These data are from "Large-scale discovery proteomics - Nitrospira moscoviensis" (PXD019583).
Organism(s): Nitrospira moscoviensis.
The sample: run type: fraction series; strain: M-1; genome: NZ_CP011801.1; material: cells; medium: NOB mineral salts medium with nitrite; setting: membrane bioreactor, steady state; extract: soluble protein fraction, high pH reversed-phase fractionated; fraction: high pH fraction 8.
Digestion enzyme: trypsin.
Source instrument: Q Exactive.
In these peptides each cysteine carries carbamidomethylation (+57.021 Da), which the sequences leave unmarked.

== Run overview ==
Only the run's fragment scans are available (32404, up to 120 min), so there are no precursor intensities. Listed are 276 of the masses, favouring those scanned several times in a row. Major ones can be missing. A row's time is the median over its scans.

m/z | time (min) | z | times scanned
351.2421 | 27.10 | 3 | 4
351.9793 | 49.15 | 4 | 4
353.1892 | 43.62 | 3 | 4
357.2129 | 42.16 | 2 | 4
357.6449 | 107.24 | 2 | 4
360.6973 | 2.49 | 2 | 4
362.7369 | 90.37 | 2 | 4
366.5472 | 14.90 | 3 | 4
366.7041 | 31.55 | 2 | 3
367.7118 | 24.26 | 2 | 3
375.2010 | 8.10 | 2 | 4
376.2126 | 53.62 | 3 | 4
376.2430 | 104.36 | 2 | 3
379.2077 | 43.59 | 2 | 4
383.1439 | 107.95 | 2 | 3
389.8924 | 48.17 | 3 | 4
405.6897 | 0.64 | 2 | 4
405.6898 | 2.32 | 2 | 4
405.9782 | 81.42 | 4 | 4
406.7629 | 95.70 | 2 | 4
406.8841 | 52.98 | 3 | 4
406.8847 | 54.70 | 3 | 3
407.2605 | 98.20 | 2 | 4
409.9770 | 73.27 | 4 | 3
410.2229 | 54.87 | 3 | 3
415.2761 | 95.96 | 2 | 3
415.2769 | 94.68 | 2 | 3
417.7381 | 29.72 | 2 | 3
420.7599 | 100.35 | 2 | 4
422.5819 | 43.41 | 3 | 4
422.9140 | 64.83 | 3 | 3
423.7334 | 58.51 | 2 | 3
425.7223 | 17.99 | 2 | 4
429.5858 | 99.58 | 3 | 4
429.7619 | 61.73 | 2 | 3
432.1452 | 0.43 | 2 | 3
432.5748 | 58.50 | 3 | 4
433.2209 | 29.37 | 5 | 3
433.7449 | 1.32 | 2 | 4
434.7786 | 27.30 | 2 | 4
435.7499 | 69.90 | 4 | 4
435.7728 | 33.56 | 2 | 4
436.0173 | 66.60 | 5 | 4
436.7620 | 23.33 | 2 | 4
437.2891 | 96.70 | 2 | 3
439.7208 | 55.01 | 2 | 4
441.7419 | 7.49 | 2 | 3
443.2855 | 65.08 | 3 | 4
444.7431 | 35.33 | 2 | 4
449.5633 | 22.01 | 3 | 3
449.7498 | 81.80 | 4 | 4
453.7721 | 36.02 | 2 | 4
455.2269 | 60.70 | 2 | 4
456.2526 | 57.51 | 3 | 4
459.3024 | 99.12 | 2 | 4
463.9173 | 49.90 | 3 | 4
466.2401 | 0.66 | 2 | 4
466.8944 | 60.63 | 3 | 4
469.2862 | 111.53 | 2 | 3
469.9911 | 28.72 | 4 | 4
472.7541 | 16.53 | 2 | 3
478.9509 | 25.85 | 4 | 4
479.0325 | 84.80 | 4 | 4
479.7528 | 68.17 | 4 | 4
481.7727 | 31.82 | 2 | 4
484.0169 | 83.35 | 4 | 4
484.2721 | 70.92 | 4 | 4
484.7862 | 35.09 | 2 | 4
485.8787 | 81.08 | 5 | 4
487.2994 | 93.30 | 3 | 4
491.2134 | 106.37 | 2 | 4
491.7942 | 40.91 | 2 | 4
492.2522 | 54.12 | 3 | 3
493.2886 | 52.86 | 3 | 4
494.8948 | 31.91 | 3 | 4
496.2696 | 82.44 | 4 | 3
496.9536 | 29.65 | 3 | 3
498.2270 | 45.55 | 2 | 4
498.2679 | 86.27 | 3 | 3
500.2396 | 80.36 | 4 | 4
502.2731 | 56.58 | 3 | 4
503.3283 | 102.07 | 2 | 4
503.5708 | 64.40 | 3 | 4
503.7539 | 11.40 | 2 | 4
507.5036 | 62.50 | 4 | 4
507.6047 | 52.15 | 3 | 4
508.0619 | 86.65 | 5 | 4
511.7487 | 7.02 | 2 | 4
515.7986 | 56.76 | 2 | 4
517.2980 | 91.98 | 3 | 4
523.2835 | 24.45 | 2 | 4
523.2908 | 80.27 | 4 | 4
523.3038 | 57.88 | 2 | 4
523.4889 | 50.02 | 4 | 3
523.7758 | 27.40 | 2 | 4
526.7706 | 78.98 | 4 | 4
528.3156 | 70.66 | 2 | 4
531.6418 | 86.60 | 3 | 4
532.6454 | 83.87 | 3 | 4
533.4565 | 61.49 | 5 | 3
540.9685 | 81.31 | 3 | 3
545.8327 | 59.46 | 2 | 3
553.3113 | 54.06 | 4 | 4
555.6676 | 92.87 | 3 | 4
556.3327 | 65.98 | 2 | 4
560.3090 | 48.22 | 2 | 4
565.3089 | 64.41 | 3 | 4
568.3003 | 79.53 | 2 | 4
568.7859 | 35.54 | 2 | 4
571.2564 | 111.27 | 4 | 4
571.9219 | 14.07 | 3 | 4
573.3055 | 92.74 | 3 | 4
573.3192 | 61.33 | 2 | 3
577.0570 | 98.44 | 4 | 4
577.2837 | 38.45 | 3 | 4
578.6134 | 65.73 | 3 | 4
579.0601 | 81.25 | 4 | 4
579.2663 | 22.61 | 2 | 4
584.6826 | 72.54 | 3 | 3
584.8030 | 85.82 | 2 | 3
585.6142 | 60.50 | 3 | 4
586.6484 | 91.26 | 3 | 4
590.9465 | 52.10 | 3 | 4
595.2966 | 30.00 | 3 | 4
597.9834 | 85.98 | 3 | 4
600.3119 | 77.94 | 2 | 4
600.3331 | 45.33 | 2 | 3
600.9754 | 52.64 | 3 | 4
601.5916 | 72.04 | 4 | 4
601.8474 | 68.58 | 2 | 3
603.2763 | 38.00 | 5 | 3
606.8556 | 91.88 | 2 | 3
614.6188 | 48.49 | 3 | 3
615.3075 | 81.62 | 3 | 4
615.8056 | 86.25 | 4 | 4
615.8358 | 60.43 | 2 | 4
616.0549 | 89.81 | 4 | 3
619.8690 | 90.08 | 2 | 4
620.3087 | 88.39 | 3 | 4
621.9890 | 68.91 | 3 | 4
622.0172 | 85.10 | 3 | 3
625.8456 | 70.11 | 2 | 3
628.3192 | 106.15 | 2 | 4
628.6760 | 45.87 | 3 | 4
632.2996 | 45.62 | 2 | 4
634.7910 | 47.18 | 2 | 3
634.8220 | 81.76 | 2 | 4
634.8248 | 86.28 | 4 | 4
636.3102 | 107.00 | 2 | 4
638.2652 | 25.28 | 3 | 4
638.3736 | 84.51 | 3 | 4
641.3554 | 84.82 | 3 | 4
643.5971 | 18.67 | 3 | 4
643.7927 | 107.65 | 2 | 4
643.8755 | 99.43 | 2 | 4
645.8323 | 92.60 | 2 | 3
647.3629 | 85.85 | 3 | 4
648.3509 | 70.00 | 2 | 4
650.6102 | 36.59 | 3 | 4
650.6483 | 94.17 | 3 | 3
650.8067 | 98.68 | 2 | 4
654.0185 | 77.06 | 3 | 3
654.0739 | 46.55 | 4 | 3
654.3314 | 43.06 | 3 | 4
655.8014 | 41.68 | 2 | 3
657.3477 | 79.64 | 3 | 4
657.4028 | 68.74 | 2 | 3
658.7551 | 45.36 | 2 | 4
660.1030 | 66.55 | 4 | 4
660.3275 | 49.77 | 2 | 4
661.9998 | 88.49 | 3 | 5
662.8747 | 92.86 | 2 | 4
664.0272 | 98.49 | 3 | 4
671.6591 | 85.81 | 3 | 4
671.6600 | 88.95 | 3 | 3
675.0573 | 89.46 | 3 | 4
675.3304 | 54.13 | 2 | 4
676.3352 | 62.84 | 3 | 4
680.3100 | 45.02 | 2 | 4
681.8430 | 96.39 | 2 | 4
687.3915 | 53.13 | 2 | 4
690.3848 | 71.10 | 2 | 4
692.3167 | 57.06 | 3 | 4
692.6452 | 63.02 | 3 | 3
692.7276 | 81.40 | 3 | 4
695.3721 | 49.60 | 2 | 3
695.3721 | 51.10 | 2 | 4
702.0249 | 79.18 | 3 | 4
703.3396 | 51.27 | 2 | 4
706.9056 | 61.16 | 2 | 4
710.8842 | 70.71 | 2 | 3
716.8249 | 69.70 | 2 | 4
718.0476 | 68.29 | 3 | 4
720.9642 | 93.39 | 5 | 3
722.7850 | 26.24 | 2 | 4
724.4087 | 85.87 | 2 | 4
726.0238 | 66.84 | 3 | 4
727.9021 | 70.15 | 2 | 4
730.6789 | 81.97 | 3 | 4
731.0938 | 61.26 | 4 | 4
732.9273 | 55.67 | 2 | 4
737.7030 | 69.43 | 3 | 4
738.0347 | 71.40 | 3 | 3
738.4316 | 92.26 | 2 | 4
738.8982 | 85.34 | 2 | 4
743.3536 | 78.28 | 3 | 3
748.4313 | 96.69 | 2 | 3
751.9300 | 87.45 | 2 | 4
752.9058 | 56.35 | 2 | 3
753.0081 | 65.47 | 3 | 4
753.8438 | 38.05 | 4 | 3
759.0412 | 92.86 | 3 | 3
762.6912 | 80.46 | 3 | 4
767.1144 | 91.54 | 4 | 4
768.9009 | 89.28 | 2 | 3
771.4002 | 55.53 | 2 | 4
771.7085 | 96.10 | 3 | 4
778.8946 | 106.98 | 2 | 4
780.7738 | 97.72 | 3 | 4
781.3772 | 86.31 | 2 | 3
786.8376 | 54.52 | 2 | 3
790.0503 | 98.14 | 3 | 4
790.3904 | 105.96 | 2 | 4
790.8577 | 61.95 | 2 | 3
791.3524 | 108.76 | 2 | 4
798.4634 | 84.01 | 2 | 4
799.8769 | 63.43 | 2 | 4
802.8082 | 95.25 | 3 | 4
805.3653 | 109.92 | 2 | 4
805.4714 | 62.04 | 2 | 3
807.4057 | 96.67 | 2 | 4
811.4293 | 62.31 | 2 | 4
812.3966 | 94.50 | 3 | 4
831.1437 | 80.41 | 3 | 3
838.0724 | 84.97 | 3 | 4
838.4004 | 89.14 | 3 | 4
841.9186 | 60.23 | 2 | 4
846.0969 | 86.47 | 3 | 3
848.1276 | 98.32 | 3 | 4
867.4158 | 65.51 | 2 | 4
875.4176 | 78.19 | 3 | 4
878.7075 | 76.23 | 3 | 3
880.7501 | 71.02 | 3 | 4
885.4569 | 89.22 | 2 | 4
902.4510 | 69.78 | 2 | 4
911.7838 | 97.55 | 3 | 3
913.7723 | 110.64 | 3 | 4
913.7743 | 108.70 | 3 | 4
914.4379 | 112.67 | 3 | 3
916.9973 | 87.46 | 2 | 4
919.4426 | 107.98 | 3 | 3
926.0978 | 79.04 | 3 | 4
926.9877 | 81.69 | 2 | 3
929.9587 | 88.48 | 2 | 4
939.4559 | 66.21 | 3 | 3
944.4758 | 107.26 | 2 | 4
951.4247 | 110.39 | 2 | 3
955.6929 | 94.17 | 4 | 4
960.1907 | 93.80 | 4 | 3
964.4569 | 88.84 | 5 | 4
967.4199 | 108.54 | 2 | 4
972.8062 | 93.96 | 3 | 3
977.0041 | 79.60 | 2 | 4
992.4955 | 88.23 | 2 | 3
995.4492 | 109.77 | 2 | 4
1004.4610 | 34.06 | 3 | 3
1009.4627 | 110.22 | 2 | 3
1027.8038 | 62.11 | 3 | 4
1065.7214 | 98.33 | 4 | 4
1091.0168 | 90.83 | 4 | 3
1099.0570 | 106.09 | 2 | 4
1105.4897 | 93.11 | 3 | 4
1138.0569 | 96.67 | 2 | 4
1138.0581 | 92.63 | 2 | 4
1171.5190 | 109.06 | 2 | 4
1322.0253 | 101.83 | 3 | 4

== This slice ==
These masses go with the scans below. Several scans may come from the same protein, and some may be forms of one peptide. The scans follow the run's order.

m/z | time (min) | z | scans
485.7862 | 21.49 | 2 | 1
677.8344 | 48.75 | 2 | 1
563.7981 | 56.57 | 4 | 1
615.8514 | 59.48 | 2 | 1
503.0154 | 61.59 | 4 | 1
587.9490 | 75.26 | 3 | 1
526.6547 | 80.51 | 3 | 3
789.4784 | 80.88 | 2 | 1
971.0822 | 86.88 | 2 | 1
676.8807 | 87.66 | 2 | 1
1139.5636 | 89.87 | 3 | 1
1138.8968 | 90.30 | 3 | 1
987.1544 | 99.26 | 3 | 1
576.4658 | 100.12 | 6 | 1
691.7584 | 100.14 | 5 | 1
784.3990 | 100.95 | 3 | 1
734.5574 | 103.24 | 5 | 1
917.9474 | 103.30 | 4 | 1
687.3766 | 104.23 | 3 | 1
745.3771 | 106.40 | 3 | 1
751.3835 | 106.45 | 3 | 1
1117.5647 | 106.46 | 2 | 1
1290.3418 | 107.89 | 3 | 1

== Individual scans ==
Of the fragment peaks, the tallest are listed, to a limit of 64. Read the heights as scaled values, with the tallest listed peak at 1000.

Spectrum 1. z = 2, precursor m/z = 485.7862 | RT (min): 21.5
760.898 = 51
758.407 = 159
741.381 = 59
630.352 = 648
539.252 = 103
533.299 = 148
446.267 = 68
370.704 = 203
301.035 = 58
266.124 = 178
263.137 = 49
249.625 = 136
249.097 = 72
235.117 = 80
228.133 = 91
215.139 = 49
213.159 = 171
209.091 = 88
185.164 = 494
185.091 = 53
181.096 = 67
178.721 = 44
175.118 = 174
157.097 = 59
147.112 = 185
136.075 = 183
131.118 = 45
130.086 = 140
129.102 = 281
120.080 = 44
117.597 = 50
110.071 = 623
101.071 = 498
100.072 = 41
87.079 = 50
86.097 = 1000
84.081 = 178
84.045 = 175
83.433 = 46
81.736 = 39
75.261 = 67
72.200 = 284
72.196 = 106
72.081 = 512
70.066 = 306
Fragment ions: 175.118 [y1], 446.267 [y4], 533.299 [y5], 630.352 [y6], 758.407 [y7], 213.159 [b2], 741.381 [y7-NH3], 370.704 [y7-H2O++], 185.164 [a2], 157.097 [internal PS-CO], 185.091 [internal PS], 215.139 [internal TI], 228.133 [internal VQ], 70.066 [imm P], 72.081 [imm V], 84.045 [imm Q-NH3], 86.097 [imm L/I], 101.071 [imm Q]
Possible identities: {"IVQPSGTIR": "99%"}
From: histidine kinase (NITMOv2_0173, A0A0K2G6N9)

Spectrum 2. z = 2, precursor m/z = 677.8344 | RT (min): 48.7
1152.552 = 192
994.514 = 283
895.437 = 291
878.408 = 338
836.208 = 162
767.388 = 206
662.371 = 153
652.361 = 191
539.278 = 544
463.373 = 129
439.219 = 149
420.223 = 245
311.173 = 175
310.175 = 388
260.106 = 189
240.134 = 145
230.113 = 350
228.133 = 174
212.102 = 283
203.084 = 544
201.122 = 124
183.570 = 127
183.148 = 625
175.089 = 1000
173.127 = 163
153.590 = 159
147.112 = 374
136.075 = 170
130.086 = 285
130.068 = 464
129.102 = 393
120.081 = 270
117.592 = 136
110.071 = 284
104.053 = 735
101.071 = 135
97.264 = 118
Fragment ions: 147.112 [y1], 310.175 [y2], 539.278 [y4], 652.361 [y5], 767.388 [y6], 895.437 [y7], 994.514 [y8], 203.084 [b2], 260.106 [b3], 129.102 [y1-H2O], 130.086 [y1-NH3], 420.223 [y3-H2O], 878.408 [y7-NH3], 439.219 [y7-H2O++], 175.089 [a2], 173.127 [internal TV-CO], 201.122 [internal TV], 212.102 [internal TQ-H2O], 228.133 [internal VQ], 230.113 [internal TQ], 101.071 [imm Q], 104.053 [imm M], 136.075 [imm Y]
Possible identities: {"MAGTVQDLTQYK": "99%"}
From: histidine kinase (NITMOv2_0173, A0A0K2G6N9)

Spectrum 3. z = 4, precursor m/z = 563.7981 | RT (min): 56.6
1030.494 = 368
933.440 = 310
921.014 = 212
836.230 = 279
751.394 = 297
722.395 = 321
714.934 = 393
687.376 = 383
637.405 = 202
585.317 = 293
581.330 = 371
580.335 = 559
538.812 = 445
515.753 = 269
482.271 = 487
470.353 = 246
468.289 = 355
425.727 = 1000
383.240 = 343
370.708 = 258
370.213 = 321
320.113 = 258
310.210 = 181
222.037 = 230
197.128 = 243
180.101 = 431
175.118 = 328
Fragment ions: 383.240 [y3], 722.395 [b6], 425.727 [b7++], 482.271 [b8++], 538.812 [b9++], 580.335 [b10-H2O++], 751.394 [prec+++]
Possible identities: {"SRELVHQLLTFSQQSDHVK": "90%"}
From: histidine kinase (NITMOv2_0173, A0A0K2G6N9)

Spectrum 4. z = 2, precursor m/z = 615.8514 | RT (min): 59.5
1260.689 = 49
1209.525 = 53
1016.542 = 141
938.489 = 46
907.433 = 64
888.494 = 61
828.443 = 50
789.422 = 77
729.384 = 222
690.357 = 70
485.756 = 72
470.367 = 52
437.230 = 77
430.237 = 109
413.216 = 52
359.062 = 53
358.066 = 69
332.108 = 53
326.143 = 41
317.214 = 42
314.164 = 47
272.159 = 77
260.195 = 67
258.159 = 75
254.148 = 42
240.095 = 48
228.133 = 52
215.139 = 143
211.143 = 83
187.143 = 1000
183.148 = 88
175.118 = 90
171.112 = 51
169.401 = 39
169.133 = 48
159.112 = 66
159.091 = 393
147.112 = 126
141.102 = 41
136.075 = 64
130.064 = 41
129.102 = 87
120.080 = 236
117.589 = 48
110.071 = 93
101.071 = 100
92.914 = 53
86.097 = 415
Fragment ions: 147.112 [y1], 260.195 [y2], 690.357 [y6], 789.422 [y7], 888.494 [y8], 1016.542 [y10], 215.139 [b2], 272.159 [b3], 129.102 [y1-H2O], 254.148 [b3-H2O], 187.143 [a2], 171.112 [internal IG], 228.133 [internal GAV], 86.097 [imm L/I]
Possible identities: {"TIGAVVDVTDLK": "99%"}
From: histidine kinase (NITMOv2_0173, A0A0K2G6N9)

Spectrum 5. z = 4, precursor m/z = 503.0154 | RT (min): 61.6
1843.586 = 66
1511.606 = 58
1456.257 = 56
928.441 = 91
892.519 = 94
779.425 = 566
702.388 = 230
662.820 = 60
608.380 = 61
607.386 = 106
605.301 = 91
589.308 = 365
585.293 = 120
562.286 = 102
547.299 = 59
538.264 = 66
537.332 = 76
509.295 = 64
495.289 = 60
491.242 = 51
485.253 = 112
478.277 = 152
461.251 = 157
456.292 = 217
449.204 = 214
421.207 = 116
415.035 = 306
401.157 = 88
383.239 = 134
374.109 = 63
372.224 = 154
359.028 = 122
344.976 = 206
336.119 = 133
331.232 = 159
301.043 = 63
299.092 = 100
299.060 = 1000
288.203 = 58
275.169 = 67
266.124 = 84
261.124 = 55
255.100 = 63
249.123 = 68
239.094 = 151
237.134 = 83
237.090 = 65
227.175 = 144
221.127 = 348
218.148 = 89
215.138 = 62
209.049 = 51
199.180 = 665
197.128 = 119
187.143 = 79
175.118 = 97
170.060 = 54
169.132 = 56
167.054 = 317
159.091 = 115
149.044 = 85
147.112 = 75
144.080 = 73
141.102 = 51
Fragment ions: 147.112 [y1], 383.239 [y3], 585.293 [y5], 421.207 [y7++], 928.441 [y8], 538.264 [y9++], 461.251 [b4-H2O], 589.308 [b5-H2O], 702.388 [b6-H2O], 215.138 [a2]
Possible identities: {"ELVHQLLTFSQQSDHVK": "90%"}
From: histidine kinase (NITMOv2_0173, A0A0K2G6N9)

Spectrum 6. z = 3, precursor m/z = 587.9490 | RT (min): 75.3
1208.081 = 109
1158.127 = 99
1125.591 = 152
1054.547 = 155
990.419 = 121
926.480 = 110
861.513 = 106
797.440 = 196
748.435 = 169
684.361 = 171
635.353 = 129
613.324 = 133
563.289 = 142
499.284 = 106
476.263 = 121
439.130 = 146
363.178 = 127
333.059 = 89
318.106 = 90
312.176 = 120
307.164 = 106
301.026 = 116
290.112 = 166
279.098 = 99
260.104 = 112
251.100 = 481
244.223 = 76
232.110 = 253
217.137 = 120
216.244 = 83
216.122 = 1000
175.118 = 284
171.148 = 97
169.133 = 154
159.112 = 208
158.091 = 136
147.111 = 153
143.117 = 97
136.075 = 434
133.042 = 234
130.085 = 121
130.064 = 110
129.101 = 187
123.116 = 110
Fragment ions: 175.118 [y1], 363.178 [y3], 476.263 [y4], 613.324 [y5], 307.164 [y5++], 684.361 [y6], 797.440 [y7], 926.480 [y8], 1054.547 [y10], 1125.591 [y11], 563.289 [y11++], 279.098 [b2], 439.130 [b3], 158.091 [y1-NH3], 251.100 [a2], 133.042 [imm C(cam)], 136.075 [imm Y]
Possible identities: {"DYCVVAGAELAHLGMR": "99%"}
From: AmmeMemoRadiSam system protein B (NITMOv2_3296, A0A0K2GFQ7)

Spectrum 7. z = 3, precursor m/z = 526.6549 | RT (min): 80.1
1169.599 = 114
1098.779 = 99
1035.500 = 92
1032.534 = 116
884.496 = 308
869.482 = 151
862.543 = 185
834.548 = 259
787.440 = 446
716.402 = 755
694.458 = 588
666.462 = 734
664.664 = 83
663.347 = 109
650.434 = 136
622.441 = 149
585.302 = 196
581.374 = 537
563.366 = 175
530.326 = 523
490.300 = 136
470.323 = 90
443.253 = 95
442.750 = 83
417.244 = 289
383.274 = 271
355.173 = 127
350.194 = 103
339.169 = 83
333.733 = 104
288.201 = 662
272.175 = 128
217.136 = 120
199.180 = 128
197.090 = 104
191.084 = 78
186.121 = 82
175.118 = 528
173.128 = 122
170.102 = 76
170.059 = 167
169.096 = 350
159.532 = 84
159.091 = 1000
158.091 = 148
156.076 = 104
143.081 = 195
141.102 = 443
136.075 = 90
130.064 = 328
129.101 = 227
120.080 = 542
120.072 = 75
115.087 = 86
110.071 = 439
Fragment ions: 175.118 [y1], 288.201 [y2], 417.244 [y3], 530.326 [y4], 716.402 [y5], 787.440 [y6], 884.496 [y7], 442.750 [y7++], 383.274 [b3], 581.374 [b5], 694.458 [b6], 862.543 [b8], 158.091 [y1-NH3], 350.194 [y5-NH3++], 563.366 [b5-H2O], 199.180 [a2], 666.462 [a6], 834.548 [a8], 141.102 [internal PA-CO], 169.096 [internal PA], 355.173 [internal PAW], 159.091 [imm W]
Possible identities: {"LLRPTIPAWIELR": "99%"}
From: histidine kinase (NITMOv2_0173, A0A0K2G6N9)

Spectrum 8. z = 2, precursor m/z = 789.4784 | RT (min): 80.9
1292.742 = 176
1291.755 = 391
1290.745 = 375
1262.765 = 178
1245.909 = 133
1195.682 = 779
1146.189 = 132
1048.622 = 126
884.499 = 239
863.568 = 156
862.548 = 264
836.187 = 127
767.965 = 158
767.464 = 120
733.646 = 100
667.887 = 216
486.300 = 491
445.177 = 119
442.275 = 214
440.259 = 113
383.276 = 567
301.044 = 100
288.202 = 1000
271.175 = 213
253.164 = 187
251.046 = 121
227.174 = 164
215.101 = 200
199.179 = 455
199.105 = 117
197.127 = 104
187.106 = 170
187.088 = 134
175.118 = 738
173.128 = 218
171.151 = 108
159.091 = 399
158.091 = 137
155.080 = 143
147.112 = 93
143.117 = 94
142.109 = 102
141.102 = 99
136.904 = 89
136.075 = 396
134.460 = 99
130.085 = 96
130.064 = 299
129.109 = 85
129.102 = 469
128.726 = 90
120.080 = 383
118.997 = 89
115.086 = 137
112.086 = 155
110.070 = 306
Same neutral mass as scan 7, in a different charge state. Shared peaks include scan 7's b3, b8, y1, y2 and y7.
Fragment ions: 175.118 [y1], 288.202 [y2], 884.499 [y7], 1195.682 [y10], 227.174 [b2], 383.276 [b3], 862.548 [b8], 1048.622 [b9], 1290.745 [b11], 158.091 [y1-NH3], 271.175 [y2-NH3], 667.887 [y11-NH3++], 199.179 [a2], 199.105 [internal PT], 112.086 [imm R-NH3], 159.091 [imm W], 1291.755 [b11 isotope]
Possible identities: {"LLRPTIPAWIELR": "99%"}
From: histidine kinase (NITMOv2_0173, A0A0K2G6N9)

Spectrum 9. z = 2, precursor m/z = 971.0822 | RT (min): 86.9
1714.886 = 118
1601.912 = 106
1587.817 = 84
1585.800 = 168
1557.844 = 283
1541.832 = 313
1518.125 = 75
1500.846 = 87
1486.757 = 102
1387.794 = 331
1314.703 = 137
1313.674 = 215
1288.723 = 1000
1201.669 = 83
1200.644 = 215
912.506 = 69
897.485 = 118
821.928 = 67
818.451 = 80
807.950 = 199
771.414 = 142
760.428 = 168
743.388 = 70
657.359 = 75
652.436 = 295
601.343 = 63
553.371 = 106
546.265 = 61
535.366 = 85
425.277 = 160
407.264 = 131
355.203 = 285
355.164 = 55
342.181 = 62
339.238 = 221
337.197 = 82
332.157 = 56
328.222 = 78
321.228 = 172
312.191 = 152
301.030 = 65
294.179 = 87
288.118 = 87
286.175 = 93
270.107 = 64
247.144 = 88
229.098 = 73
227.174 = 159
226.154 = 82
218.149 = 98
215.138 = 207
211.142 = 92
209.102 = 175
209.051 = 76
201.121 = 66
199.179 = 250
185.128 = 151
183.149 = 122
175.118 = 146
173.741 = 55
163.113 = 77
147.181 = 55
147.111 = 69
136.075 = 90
Fragment ions: 175.118 [y1], 1288.723 [y12], 1387.794 [y13], 1601.912 [y15], 226.154 [b2], 339.238 [b3], 553.371 [b5], 652.436 [b6], 321.228 [b3-H2O], 535.366 [b5-H2O], 294.179 [internal PIT-H2O], 312.191 [internal PIT], 328.222 [internal ITI], 425.277 [internal PITI]
Possible identities: {"KPITIVPILTSFSAPSLR picked at isotope +1": "70%", "something else": "30%"}
From: AmmeMemoRadiSam system protein B (NITMOv2_3296, A0A0K2GFQ7), if the peptide is right

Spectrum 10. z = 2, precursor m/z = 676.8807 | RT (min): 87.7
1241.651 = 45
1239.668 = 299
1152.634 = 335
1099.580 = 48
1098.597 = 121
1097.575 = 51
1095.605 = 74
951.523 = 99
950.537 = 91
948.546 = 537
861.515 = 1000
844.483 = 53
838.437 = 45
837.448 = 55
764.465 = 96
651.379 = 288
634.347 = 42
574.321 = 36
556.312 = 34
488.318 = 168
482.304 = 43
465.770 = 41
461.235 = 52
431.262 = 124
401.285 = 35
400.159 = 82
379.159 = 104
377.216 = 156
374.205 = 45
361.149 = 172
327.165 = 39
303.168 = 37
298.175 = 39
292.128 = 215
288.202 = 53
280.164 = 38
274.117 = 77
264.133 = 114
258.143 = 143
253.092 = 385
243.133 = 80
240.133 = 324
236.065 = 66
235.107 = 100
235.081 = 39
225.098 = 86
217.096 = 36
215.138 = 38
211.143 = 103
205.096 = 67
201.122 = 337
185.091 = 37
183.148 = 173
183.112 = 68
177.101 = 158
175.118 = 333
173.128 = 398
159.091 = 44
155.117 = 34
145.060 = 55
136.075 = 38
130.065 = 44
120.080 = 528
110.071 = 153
Fragment ions: 175.118 [y1], 288.202 [y2], 401.285 [y3], 488.318 [y4], 651.379 [y5], 764.465 [y6], 861.515 [y7], 431.262 [y7++], 948.546 [y8], 1095.605 [y9], 1152.634 [y10], 1239.668 [y11], 201.122 [b2], 258.143 [b3], 634.347 [y5-NH3], 844.483 [y7-NH3], 465.770 [y8-H2O++], 183.112 [b2-H2O], 240.133 [b3-H2O], 173.128 [a2], 145.060 [internal SG], 177.101 [internal GF-CO], 183.148 [internal PI-CO], 185.091 [internal SP], 205.096 [internal GF], 211.143 [internal PI], 217.096 [internal FS-H2O], 235.107 [internal FS], 274.117 [internal SGF-H2O], 280.164 [internal SPI-H2O], 292.128 [internal SGF], 298.175 [internal SPI], 374.205 [internal PIY], 379.159 [internal SGFS], 461.235 [internal SPIY], 574.321 [internal PIYSL], 120.080 [imm F], 136.075 [imm Y]
Possible identities: {"ISGFSPIYSLLR": "99%"}
From: AmmeMemoRadiSam system protein B (NITMOv2_3296, A0A0K2GFQ7)

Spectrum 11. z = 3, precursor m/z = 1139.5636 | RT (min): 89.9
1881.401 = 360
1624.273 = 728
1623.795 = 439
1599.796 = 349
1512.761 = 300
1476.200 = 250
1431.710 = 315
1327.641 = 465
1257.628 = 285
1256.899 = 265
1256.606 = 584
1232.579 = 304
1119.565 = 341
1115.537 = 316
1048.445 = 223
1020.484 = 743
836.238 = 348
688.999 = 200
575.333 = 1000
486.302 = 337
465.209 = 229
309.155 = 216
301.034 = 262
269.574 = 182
Fragment ions: 575.333 [y4], 1020.484 [y8], 1119.565 [y9], 1256.606 [y10], 1327.641 [y11], 1623.795 [y30++], 1599.796 [b16-H2O], 309.155 [internal PPN]
Possible identities: {"APPNSSPASTLDTHLQSAQALAHVGSWDWTIR picked at isotope +2": "55%", "something else": "45%"}
From: histidine kinase (NITMOv2_0173, A0A0K2G6N9), if the peptide is right

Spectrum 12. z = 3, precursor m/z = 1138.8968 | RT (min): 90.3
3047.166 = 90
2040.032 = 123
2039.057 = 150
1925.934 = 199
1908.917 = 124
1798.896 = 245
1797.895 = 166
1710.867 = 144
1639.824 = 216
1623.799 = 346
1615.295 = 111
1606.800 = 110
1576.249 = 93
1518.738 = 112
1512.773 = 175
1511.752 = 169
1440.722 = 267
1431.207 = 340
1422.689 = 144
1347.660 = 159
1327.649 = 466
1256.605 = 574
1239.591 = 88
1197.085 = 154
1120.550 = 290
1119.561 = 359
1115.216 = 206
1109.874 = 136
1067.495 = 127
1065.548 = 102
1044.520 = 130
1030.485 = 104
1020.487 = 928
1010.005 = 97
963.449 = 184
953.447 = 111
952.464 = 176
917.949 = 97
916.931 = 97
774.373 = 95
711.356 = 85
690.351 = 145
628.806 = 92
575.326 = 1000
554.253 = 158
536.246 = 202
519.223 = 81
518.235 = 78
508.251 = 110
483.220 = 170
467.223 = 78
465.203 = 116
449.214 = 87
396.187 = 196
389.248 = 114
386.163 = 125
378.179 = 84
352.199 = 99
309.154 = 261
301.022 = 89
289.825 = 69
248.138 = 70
Fragment ions: 389.248 [y3], 575.326 [y4], 690.351 [y5], 963.449 [y7], 1020.487 [y8], 1119.561 [y9], 1256.605 [y10], 628.806 [y10++], 1327.649 [y11], 1440.722 [y12], 1511.752 [y13], 1639.824 [y14], 1710.867 [y15], 1797.895 [y16], 1925.934 [y17], 2039.057 [y18], 1431.207 [y26++], 1623.799 [y30++], 1115.216 [y31+++], 467.223 [b5], 554.253 [b6], 1239.591 [b13], 952.464 [b19++], 1044.520 [b21++], 1908.917 [y17-NH3], 1422.689 [y26-NH3++], 1615.295 [y30-NH3++], 248.138 [b3-H2O], 449.214 [b5-H2O], 536.246 [b6-H2O], 309.154 [internal PPN], 352.199 [internal THL], 386.163 [internal PNSS], 396.187 [internal PPNS], 483.220 [internal PPNSS], 1798.896 [y16 isotope]
Possible identities: {"APPNSSPASTLDTHLQSAQALAHVGSWDWTIR": "99%"}
From: histidine kinase (NITMOv2_0173, A0A0K2G6N9)

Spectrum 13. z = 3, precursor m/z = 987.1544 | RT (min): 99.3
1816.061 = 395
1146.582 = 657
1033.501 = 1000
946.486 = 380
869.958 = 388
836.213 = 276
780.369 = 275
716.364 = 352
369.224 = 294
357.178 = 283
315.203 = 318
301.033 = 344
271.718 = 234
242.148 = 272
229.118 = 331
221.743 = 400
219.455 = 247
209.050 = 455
Fragment ions: 716.364 [y6], 946.486 [y8], 1033.501 [y9], 1146.582 [y10]
Possible identities: {"LAVESAPNGMLMANQDGIISMVNGQIER picked at isotope +1": "55%", "something else": "45%"}
From: histidine kinase (NITMOv2_0173, A0A0K2G6N9), if the peptide is right

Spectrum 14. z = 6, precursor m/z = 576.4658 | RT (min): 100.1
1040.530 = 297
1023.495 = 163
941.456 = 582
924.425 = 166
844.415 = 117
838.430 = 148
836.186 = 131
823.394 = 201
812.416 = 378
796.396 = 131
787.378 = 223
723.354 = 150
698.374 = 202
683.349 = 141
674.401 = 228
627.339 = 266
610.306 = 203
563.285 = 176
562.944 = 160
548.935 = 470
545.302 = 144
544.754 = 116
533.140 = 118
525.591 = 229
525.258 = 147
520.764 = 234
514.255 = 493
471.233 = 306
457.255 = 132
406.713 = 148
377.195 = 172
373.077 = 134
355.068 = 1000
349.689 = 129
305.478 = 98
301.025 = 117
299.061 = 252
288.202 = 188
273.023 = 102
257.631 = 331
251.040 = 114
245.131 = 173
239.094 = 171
Fragment ions: 377.195 [y3], 514.255 [y4], 257.631 [y4++], 627.339 [y5], 698.374 [y6], 349.689 [y6++], 812.416 [y7], 406.713 [y7++], 941.456 [y8], 471.233 [y8++], 1040.530 [y9], 520.764 [y9++], 610.306 [b17+++], 924.425 [y8-NH3], 1023.495 [y9-NH3], 245.131 [internal LM]
Possible identities: {"IAAPTRPISADTTHMHQLMLNLVENALHAMR picked at isotope +1": "85%", "something else": "15%"}
From: histidine kinase (NITMOv2_0173, A0A0K2G6N9)

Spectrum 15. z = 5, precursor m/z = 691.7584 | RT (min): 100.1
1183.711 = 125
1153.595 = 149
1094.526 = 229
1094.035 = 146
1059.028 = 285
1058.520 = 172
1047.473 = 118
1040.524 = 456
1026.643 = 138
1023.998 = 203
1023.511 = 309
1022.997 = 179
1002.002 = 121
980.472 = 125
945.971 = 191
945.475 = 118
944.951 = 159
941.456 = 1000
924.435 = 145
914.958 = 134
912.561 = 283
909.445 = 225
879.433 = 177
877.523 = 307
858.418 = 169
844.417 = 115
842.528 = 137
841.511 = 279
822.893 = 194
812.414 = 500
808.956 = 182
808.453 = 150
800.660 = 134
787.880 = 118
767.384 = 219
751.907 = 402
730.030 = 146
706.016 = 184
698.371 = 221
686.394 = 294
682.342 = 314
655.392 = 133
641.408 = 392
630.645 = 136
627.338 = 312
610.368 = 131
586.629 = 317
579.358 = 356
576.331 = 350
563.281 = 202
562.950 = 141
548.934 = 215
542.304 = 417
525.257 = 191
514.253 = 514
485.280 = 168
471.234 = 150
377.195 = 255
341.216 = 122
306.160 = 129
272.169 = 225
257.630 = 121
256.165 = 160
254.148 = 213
Fragment ions: 306.160 [y2], 377.195 [y3], 514.253 [y4], 257.630 [y4++], 627.338 [y5], 698.371 [y6], 812.414 [y7], 941.456 [y8], 471.234 [y8++], 1040.524 [y9], 1153.595 [y10], 256.165 [b3], 610.368 [b6], 914.958 [b17++], 767.384 [b21+++], 924.435 [y8-NH3], 1023.511 [y9-NH3], 1002.002 [y17-H2O++], 341.216 [internal LNL]
Possible identities: {"IAAPTRPISADTTHMHQLMLNLVENALHAMR picked at isotope +2": "90%"}
From: histidine kinase (NITMOv2_0173, A0A0K2G6N9)

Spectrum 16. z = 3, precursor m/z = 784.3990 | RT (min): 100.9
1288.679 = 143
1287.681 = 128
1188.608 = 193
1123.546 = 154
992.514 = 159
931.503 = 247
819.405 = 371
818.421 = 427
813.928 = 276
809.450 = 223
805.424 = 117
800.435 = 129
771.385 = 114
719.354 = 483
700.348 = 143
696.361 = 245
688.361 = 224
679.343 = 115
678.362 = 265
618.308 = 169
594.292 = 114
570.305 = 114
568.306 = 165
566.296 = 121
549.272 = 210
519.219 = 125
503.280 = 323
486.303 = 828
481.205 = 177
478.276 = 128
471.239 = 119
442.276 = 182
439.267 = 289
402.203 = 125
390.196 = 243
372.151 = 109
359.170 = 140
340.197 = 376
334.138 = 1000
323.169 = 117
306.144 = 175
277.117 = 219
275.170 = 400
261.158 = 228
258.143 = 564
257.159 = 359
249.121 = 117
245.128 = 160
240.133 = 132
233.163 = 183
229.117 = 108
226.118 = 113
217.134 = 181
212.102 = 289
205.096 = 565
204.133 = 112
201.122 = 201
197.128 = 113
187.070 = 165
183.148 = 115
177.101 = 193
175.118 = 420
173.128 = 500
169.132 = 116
Fragment ions: 275.170 [y2], 390.196 [y3], 503.280 [y4], 618.308 [y5], 719.354 [y6], 818.421 [y7], 931.503 [y8], 1188.608 [y10], 1287.681 [y11], 813.928 [y14++], 205.096 [b2], 334.138 [b3], 481.205 [b4], 594.292 [b5], 257.159 [y2-H2O], 258.143 [y2-NH3], 805.424 [y14-NH3++], 177.101 [a2], 306.144 [a3], 566.296 [a5], 340.197 [internal PNK], 439.267 [internal PNKV], 471.239 [internal MPNK], 568.306 [internal PNKVE], 696.361 [internal PNKVEQ], 1288.679 [y11 isotope]
Possible identities: {"FGEFLMPNKVEQLVTDLDQK": "99%"}
From: AmmeMemoRadiSam system protein B (NITMOv2_3296, A0A0K2GFQ7)

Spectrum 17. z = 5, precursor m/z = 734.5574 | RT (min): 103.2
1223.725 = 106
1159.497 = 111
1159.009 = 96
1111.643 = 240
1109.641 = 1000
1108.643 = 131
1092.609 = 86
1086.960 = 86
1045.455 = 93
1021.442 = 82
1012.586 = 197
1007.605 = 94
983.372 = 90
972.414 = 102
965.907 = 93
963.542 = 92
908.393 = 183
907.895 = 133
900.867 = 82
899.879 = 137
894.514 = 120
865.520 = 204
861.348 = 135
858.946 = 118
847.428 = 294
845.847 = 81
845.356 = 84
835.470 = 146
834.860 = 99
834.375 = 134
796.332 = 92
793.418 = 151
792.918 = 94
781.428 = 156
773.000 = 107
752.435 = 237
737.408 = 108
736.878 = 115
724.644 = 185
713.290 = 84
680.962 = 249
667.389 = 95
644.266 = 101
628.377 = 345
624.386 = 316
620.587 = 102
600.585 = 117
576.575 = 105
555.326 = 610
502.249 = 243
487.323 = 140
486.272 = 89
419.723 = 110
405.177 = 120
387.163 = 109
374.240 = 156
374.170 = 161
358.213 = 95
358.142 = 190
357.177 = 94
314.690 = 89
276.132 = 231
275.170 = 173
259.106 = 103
Fragment ions: 275.170 [y3], 374.240 [y4], 487.323 [y5], 624.386 [y6], 752.435 [y7], 865.520 [y8], 1012.586 [y9], 1109.641 [y10], 555.326 [y10++], 358.142 [b3], 983.372 [b8], 861.348 [b14++], 724.644 [b18+++], 1092.609 [y10-NH3], 667.389 [y12-NH3++], 358.213 [internal LPF], 374.170 [internal PEF], 387.163 [internal EFQ-H2O], 405.177 [internal EFQ], 486.272 [internal FQLP]
Possible identities: {"MPEFFSEDLCHQAEHAIEFQLPFLQHLVGAK": "90%"}
From: AmmeMemoRadiSam system protein B (NITMOv2_3296, A0A0K2GFQ7)

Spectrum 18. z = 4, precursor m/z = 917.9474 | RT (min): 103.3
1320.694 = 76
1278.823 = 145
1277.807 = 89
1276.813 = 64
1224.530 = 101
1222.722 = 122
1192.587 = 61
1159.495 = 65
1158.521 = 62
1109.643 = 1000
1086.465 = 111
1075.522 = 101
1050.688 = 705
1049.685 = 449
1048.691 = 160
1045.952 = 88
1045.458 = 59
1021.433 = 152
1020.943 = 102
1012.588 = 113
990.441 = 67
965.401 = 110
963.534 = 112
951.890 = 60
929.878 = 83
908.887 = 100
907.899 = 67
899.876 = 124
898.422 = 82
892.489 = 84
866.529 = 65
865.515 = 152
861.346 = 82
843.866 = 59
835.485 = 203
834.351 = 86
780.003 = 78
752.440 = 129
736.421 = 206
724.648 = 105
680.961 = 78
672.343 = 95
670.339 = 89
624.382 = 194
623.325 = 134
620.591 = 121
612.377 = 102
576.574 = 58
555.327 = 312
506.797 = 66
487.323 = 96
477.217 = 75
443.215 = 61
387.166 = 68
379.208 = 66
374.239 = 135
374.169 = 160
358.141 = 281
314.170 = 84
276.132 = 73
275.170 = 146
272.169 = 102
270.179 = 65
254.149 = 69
Same neutral mass as scan 17, in a different charge state and at about the same time. Shared peaks include scan 17's y4, y5, y6, y7, y8, y9, y10 and y10++.
Fragment ions: 275.170 [y3], 374.239 [y4], 487.323 [y5], 624.382 [y6], 752.440 [y7], 865.515 [y8], 1012.588 [y9], 506.797 [y9++], 1109.643 [y10], 555.327 [y10++], 1222.722 [y11], 358.141 [b3], 861.346 [b14++], 929.878 [b15++], 965.401 [b16++], 1086.465 [b18++], 724.648 [b18+++], 270.179 [internal LVG], 314.170 [internal AIE], 374.169 [internal PEF], 379.208 [internal LQH], 623.325 [internal PFLQH]
Possible identities: {"MPEFFSEDLCHQAEHAIEFQLPFLQHLVGAK": "90%"}
From: AmmeMemoRadiSam system protein B (NITMOv2_3296, A0A0K2GFQ7)

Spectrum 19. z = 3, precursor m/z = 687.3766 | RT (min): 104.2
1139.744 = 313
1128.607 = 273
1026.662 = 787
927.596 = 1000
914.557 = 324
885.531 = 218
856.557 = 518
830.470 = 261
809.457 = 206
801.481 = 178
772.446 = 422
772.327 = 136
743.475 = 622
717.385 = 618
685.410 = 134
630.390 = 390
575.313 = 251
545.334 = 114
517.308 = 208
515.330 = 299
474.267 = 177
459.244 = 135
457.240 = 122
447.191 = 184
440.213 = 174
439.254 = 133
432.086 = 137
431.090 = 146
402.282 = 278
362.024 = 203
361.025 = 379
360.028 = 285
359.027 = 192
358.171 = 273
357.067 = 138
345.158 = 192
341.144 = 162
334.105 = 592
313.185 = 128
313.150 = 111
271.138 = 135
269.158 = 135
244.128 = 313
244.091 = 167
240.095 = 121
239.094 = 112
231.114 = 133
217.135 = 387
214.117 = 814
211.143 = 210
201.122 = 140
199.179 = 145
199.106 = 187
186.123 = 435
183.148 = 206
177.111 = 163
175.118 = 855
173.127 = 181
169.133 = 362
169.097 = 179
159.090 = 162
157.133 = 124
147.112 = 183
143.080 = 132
Fragment ions: 175.118 [y1], 402.282 [y3], 517.308 [y4], 630.390 [y5], 743.475 [y6], 856.557 [y7], 927.596 [y8], 1026.662 [y9], 1139.744 [y10], 244.128 [b3], 358.171 [b4], 457.240 [b5], 341.144 [b4-NH3], 440.213 [b5-NH3], 772.327 [b8-H2O], 271.138 [internal GVN], 313.185 [internal VNV], 334.105 [internal MSD], 345.158 [internal NVM], 447.191 [internal SDML]
Possible identities: {"SGVNVMSDMLVAILLDVKR": "99%"}
From: Putative C4-dicarboxylate transport protein (NITMOv2_1870, A0A0K2GBF9)

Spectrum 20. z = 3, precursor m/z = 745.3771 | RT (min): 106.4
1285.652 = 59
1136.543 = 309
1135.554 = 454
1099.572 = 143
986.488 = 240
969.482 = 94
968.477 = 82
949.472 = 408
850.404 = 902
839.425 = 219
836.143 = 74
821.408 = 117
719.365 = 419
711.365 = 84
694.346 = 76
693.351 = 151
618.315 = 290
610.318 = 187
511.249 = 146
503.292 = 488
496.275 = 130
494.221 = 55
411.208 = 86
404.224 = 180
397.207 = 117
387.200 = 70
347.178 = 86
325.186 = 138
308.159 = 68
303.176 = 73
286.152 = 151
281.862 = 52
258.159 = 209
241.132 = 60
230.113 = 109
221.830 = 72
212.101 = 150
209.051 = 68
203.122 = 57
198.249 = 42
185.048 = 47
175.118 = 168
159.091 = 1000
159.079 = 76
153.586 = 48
Fragment ions: 175.118 [y1], 303.176 [y2], 404.224 [y3], 503.292 [y4], 618.315 [y5], 719.365 [y6], 850.404 [y7], 949.472 [y8], 1135.554 [y9], 212.101 [b2], 325.186 [b3], 511.249 [b5], 610.318 [b6], 711.365 [b7], 839.425 [b8], 986.488 [b9], 1099.572 [b10], 1285.652 [b11], 286.152 [y2-NH3], 387.200 [y3-NH3], 308.159 [b3-NH3], 494.221 [b5-NH3], 693.351 [b7-H2O], 694.346 [b7-NH3], 821.408 [b8-H2O], 968.477 [b9-H2O], 230.113 [internal TQ], 397.207 [internal PLGE], 496.275 [internal PLGEV], 159.091 [imm W], 969.482 [b9-H2O isotope]
Possible identities: {"NPLGEVTQFIWVMTDVTQR": "99%"}
From: histidine kinase (NITMOv2_0173, A0A0K2G6N9)

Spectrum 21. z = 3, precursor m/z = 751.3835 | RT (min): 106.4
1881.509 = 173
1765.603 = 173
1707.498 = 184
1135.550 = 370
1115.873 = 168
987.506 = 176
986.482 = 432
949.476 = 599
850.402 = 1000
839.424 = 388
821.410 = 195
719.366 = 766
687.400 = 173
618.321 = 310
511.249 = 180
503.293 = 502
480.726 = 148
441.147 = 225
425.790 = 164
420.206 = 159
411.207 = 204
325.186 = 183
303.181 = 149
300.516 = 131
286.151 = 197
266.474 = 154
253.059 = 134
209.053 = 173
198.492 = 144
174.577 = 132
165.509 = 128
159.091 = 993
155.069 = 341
Fragment ions: 303.181 [y2], 503.293 [y4], 618.321 [y5], 719.366 [y6], 850.402 [y7], 949.476 [y8], 325.186 [b3], 511.249 [b5], 839.424 [b8], 986.482 [b9], 286.151 [y2-NH3], 821.410 [b8-H2O], 159.091 [imm W]
Possible identities: {"NPLGEVTQFIW(ox)VMTDVTQR picked at isotope +2": "90%"}
From: histidine kinase (NITMOv2_0173, A0A0K2G6N9)

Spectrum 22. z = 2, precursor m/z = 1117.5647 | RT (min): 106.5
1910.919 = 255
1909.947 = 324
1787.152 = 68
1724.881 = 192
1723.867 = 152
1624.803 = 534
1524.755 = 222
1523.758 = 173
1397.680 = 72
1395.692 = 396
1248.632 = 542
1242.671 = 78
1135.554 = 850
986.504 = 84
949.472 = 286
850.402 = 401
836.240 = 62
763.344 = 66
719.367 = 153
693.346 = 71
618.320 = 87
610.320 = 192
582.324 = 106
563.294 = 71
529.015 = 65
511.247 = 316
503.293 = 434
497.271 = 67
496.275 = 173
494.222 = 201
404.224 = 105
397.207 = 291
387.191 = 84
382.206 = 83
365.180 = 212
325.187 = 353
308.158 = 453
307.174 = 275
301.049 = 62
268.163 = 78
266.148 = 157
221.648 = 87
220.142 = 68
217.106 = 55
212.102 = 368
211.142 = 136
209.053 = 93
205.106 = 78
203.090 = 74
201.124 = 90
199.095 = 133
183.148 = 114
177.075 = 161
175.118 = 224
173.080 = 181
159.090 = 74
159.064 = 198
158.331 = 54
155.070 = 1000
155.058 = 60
Same neutral mass as scan 20, at another charge and at about the same time. Shared peaks include that scan's y1, y3, y4, y5, y6, y7, y8 and y9.
Fragment ions: 175.118 [y1], 404.224 [y3], 503.293 [y4], 618.320 [y5], 719.367 [y6], 850.402 [y7], 949.472 [y8], 1135.554 [y9], 1248.632 [y10], 1395.692 [y11], 1523.758 [y12], 1624.803 [y13], 1723.867 [y14], 1909.947 [y16], 212.102 [b2], 325.187 [b3], 382.206 [b4], 511.247 [b5], 610.320 [b6], 986.504 [b9], 387.191 [y3-NH3], 307.174 [b3-H2O], 308.158 [b3-NH3], 365.180 [b4-NH3], 494.222 [b5-NH3], 693.346 [b7-H2O], 582.324 [a6], 183.148 [internal PL-CO], 201.124 [internal VT], 211.142 [internal PL], 268.163 [internal PLG], 397.207 [internal PLGE], 496.275 [internal PLGEV], 159.090 [imm W], 1524.755 [y12 isotope], 1724.881 [y14 isotope]
Possible identities: {"NPLGEVTQFIWVMTDVTQR": "99%"}
From: histidine kinase (NITMOv2_0173, A0A0K2G6N9)

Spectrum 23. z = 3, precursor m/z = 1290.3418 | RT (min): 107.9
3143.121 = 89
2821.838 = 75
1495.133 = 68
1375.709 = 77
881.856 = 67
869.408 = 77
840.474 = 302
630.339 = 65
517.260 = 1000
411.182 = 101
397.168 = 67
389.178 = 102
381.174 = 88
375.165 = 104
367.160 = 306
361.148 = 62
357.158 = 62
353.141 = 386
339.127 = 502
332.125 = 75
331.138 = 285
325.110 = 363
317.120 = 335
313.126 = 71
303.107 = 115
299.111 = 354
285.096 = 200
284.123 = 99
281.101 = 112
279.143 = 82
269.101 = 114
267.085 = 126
Fragment ions: 517.260 [y5], 630.339 [y6], 840.474 [y8], 332.125 [b3], 284.123 [internal PAD]
Possible identities: {"MEAIGTLAGGIAHEFNNSLTAVLGFSELALPLIPADSK picked at isotope +1": "55%", "something else": "45%"}
From: histidine kinase (NITMOv2_0173, A0A0K2G6N9), if the peptide is right

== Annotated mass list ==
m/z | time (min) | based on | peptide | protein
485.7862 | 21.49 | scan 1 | IVQPSGTIR | histidine kinase (A0A0K2G6N9)
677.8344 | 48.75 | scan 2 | MAGTVQDLTQYK | histidine kinase (A0A0K2G6N9)
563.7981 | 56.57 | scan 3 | SRELVHQLLTFSQQSDHVK | histidine kinase (A0A0K2G6N9)
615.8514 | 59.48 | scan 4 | TIGAVVDVTDLK | histidine kinase (A0A0K2G6N9)
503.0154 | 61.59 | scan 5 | ELVHQLLTFSQQSDHVK | histidine kinase (A0A0K2G6N9)
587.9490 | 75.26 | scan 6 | DYCVVAGAELAHLGMR | AmmeMemoRadiSam system protein B (A0A0K2GFQ7)
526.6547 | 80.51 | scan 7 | LLRPTIPAWIELR | histidine kinase (A0A0K2G6N9)
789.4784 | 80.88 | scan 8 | LLRPTIPAWIELR | histidine kinase (A0A0K2G6N9)
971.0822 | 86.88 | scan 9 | KPITIVPILTSFSAPSLR picked at isotope +1 (uncertain) | AmmeMemoRadiSam system protein B (A0A0K2GFQ7), if the peptide is right
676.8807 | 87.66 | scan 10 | ISGFSPIYSLLR | AmmeMemoRadiSam system protein B (A0A0K2GFQ7)
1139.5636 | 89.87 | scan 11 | APPNSSPASTLDTHLQSAQALAHVGSWDWTIR picked at isotope +2 (uncertain) | histidine kinase (A0A0K2G6N9), if the peptide is right
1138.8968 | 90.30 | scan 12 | APPNSSPASTLDTHLQSAQALAHVGSWDWTIR | histidine kinase (A0A0K2G6N9)
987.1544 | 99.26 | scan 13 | LAVESAPNGMLMANQDGIISMVNGQIER picked at isotope +1 (uncertain) | histidine kinase (A0A0K2G6N9), if the peptide is right
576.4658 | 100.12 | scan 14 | IAAPTRPISADTTHMHQLMLNLVENALHAMR picked at isotope +1 | histidine kinase (A0A0K2G6N9)
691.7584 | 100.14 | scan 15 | IAAPTRPISADTTHMHQLMLNLVENALHAMR picked at isotope +2 | histidine kinase (A0A0K2G6N9)
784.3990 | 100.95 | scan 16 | FGEFLMPNKVEQLVTDLDQK | AmmeMemoRadiSam system protein B (A0A0K2GFQ7)
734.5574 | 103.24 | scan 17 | MPEFFSEDLCHQAEHAIEFQLPFLQHLVGAK | AmmeMemoRadiSam system protein B (A0A0K2GFQ7)
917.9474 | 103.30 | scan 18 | MPEFFSEDLCHQAEHAIEFQLPFLQHLVGAK | AmmeMemoRadiSam system protein B (A0A0K2GFQ7)
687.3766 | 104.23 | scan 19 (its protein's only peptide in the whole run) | SGVNVMSDMLVAILLDVKR | Putative C4-dicarboxylate transport protein (A0A0K2GBF9) (rests on one peptide)
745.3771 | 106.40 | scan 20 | NPLGEVTQFIWVMTDVTQR | histidine kinase (A0A0K2G6N9)
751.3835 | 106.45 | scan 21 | NPLGEVTQFIW(ox)VMTDVTQR picked at isotope +2 | histidine kinase (A0A0K2G6N9)
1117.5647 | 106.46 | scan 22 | NPLGEVTQFIWVMTDVTQR | histidine kinase (A0A0K2G6N9)
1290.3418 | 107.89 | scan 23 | MEAIGTLAGGIAHEFNNSLTAVLGFSELALPLIPADSK picked at isotope +1 (uncertain) | histidine kinase (A0A0K2G6N9), if the peptide is right

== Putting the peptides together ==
- Scans 1, 2, 3, 4, 5, 7, 8, 12, 14, 15, 20, 21 and 22: 9 peptides of histidine kinase (NITMOv2_0173, A0A0K2G6N9). These scans cover residues 129-147, 156-187, 247-255, 274-285, 534-545, 609-627, 642-654 and 657-687 of its 956 residues. Scans 11, 13 and 23 may belong here too.
- Scans 6, 10, 16, 17 and 18: 4 peptides of AmmeMemoRadiSam system protein B (NITMOv2_3296, A0A0K2GFQ7). These scans cover residues 74-93, 235-265, 308-323 and 370-381 of its 414 residues. Scan 9 may belong here too.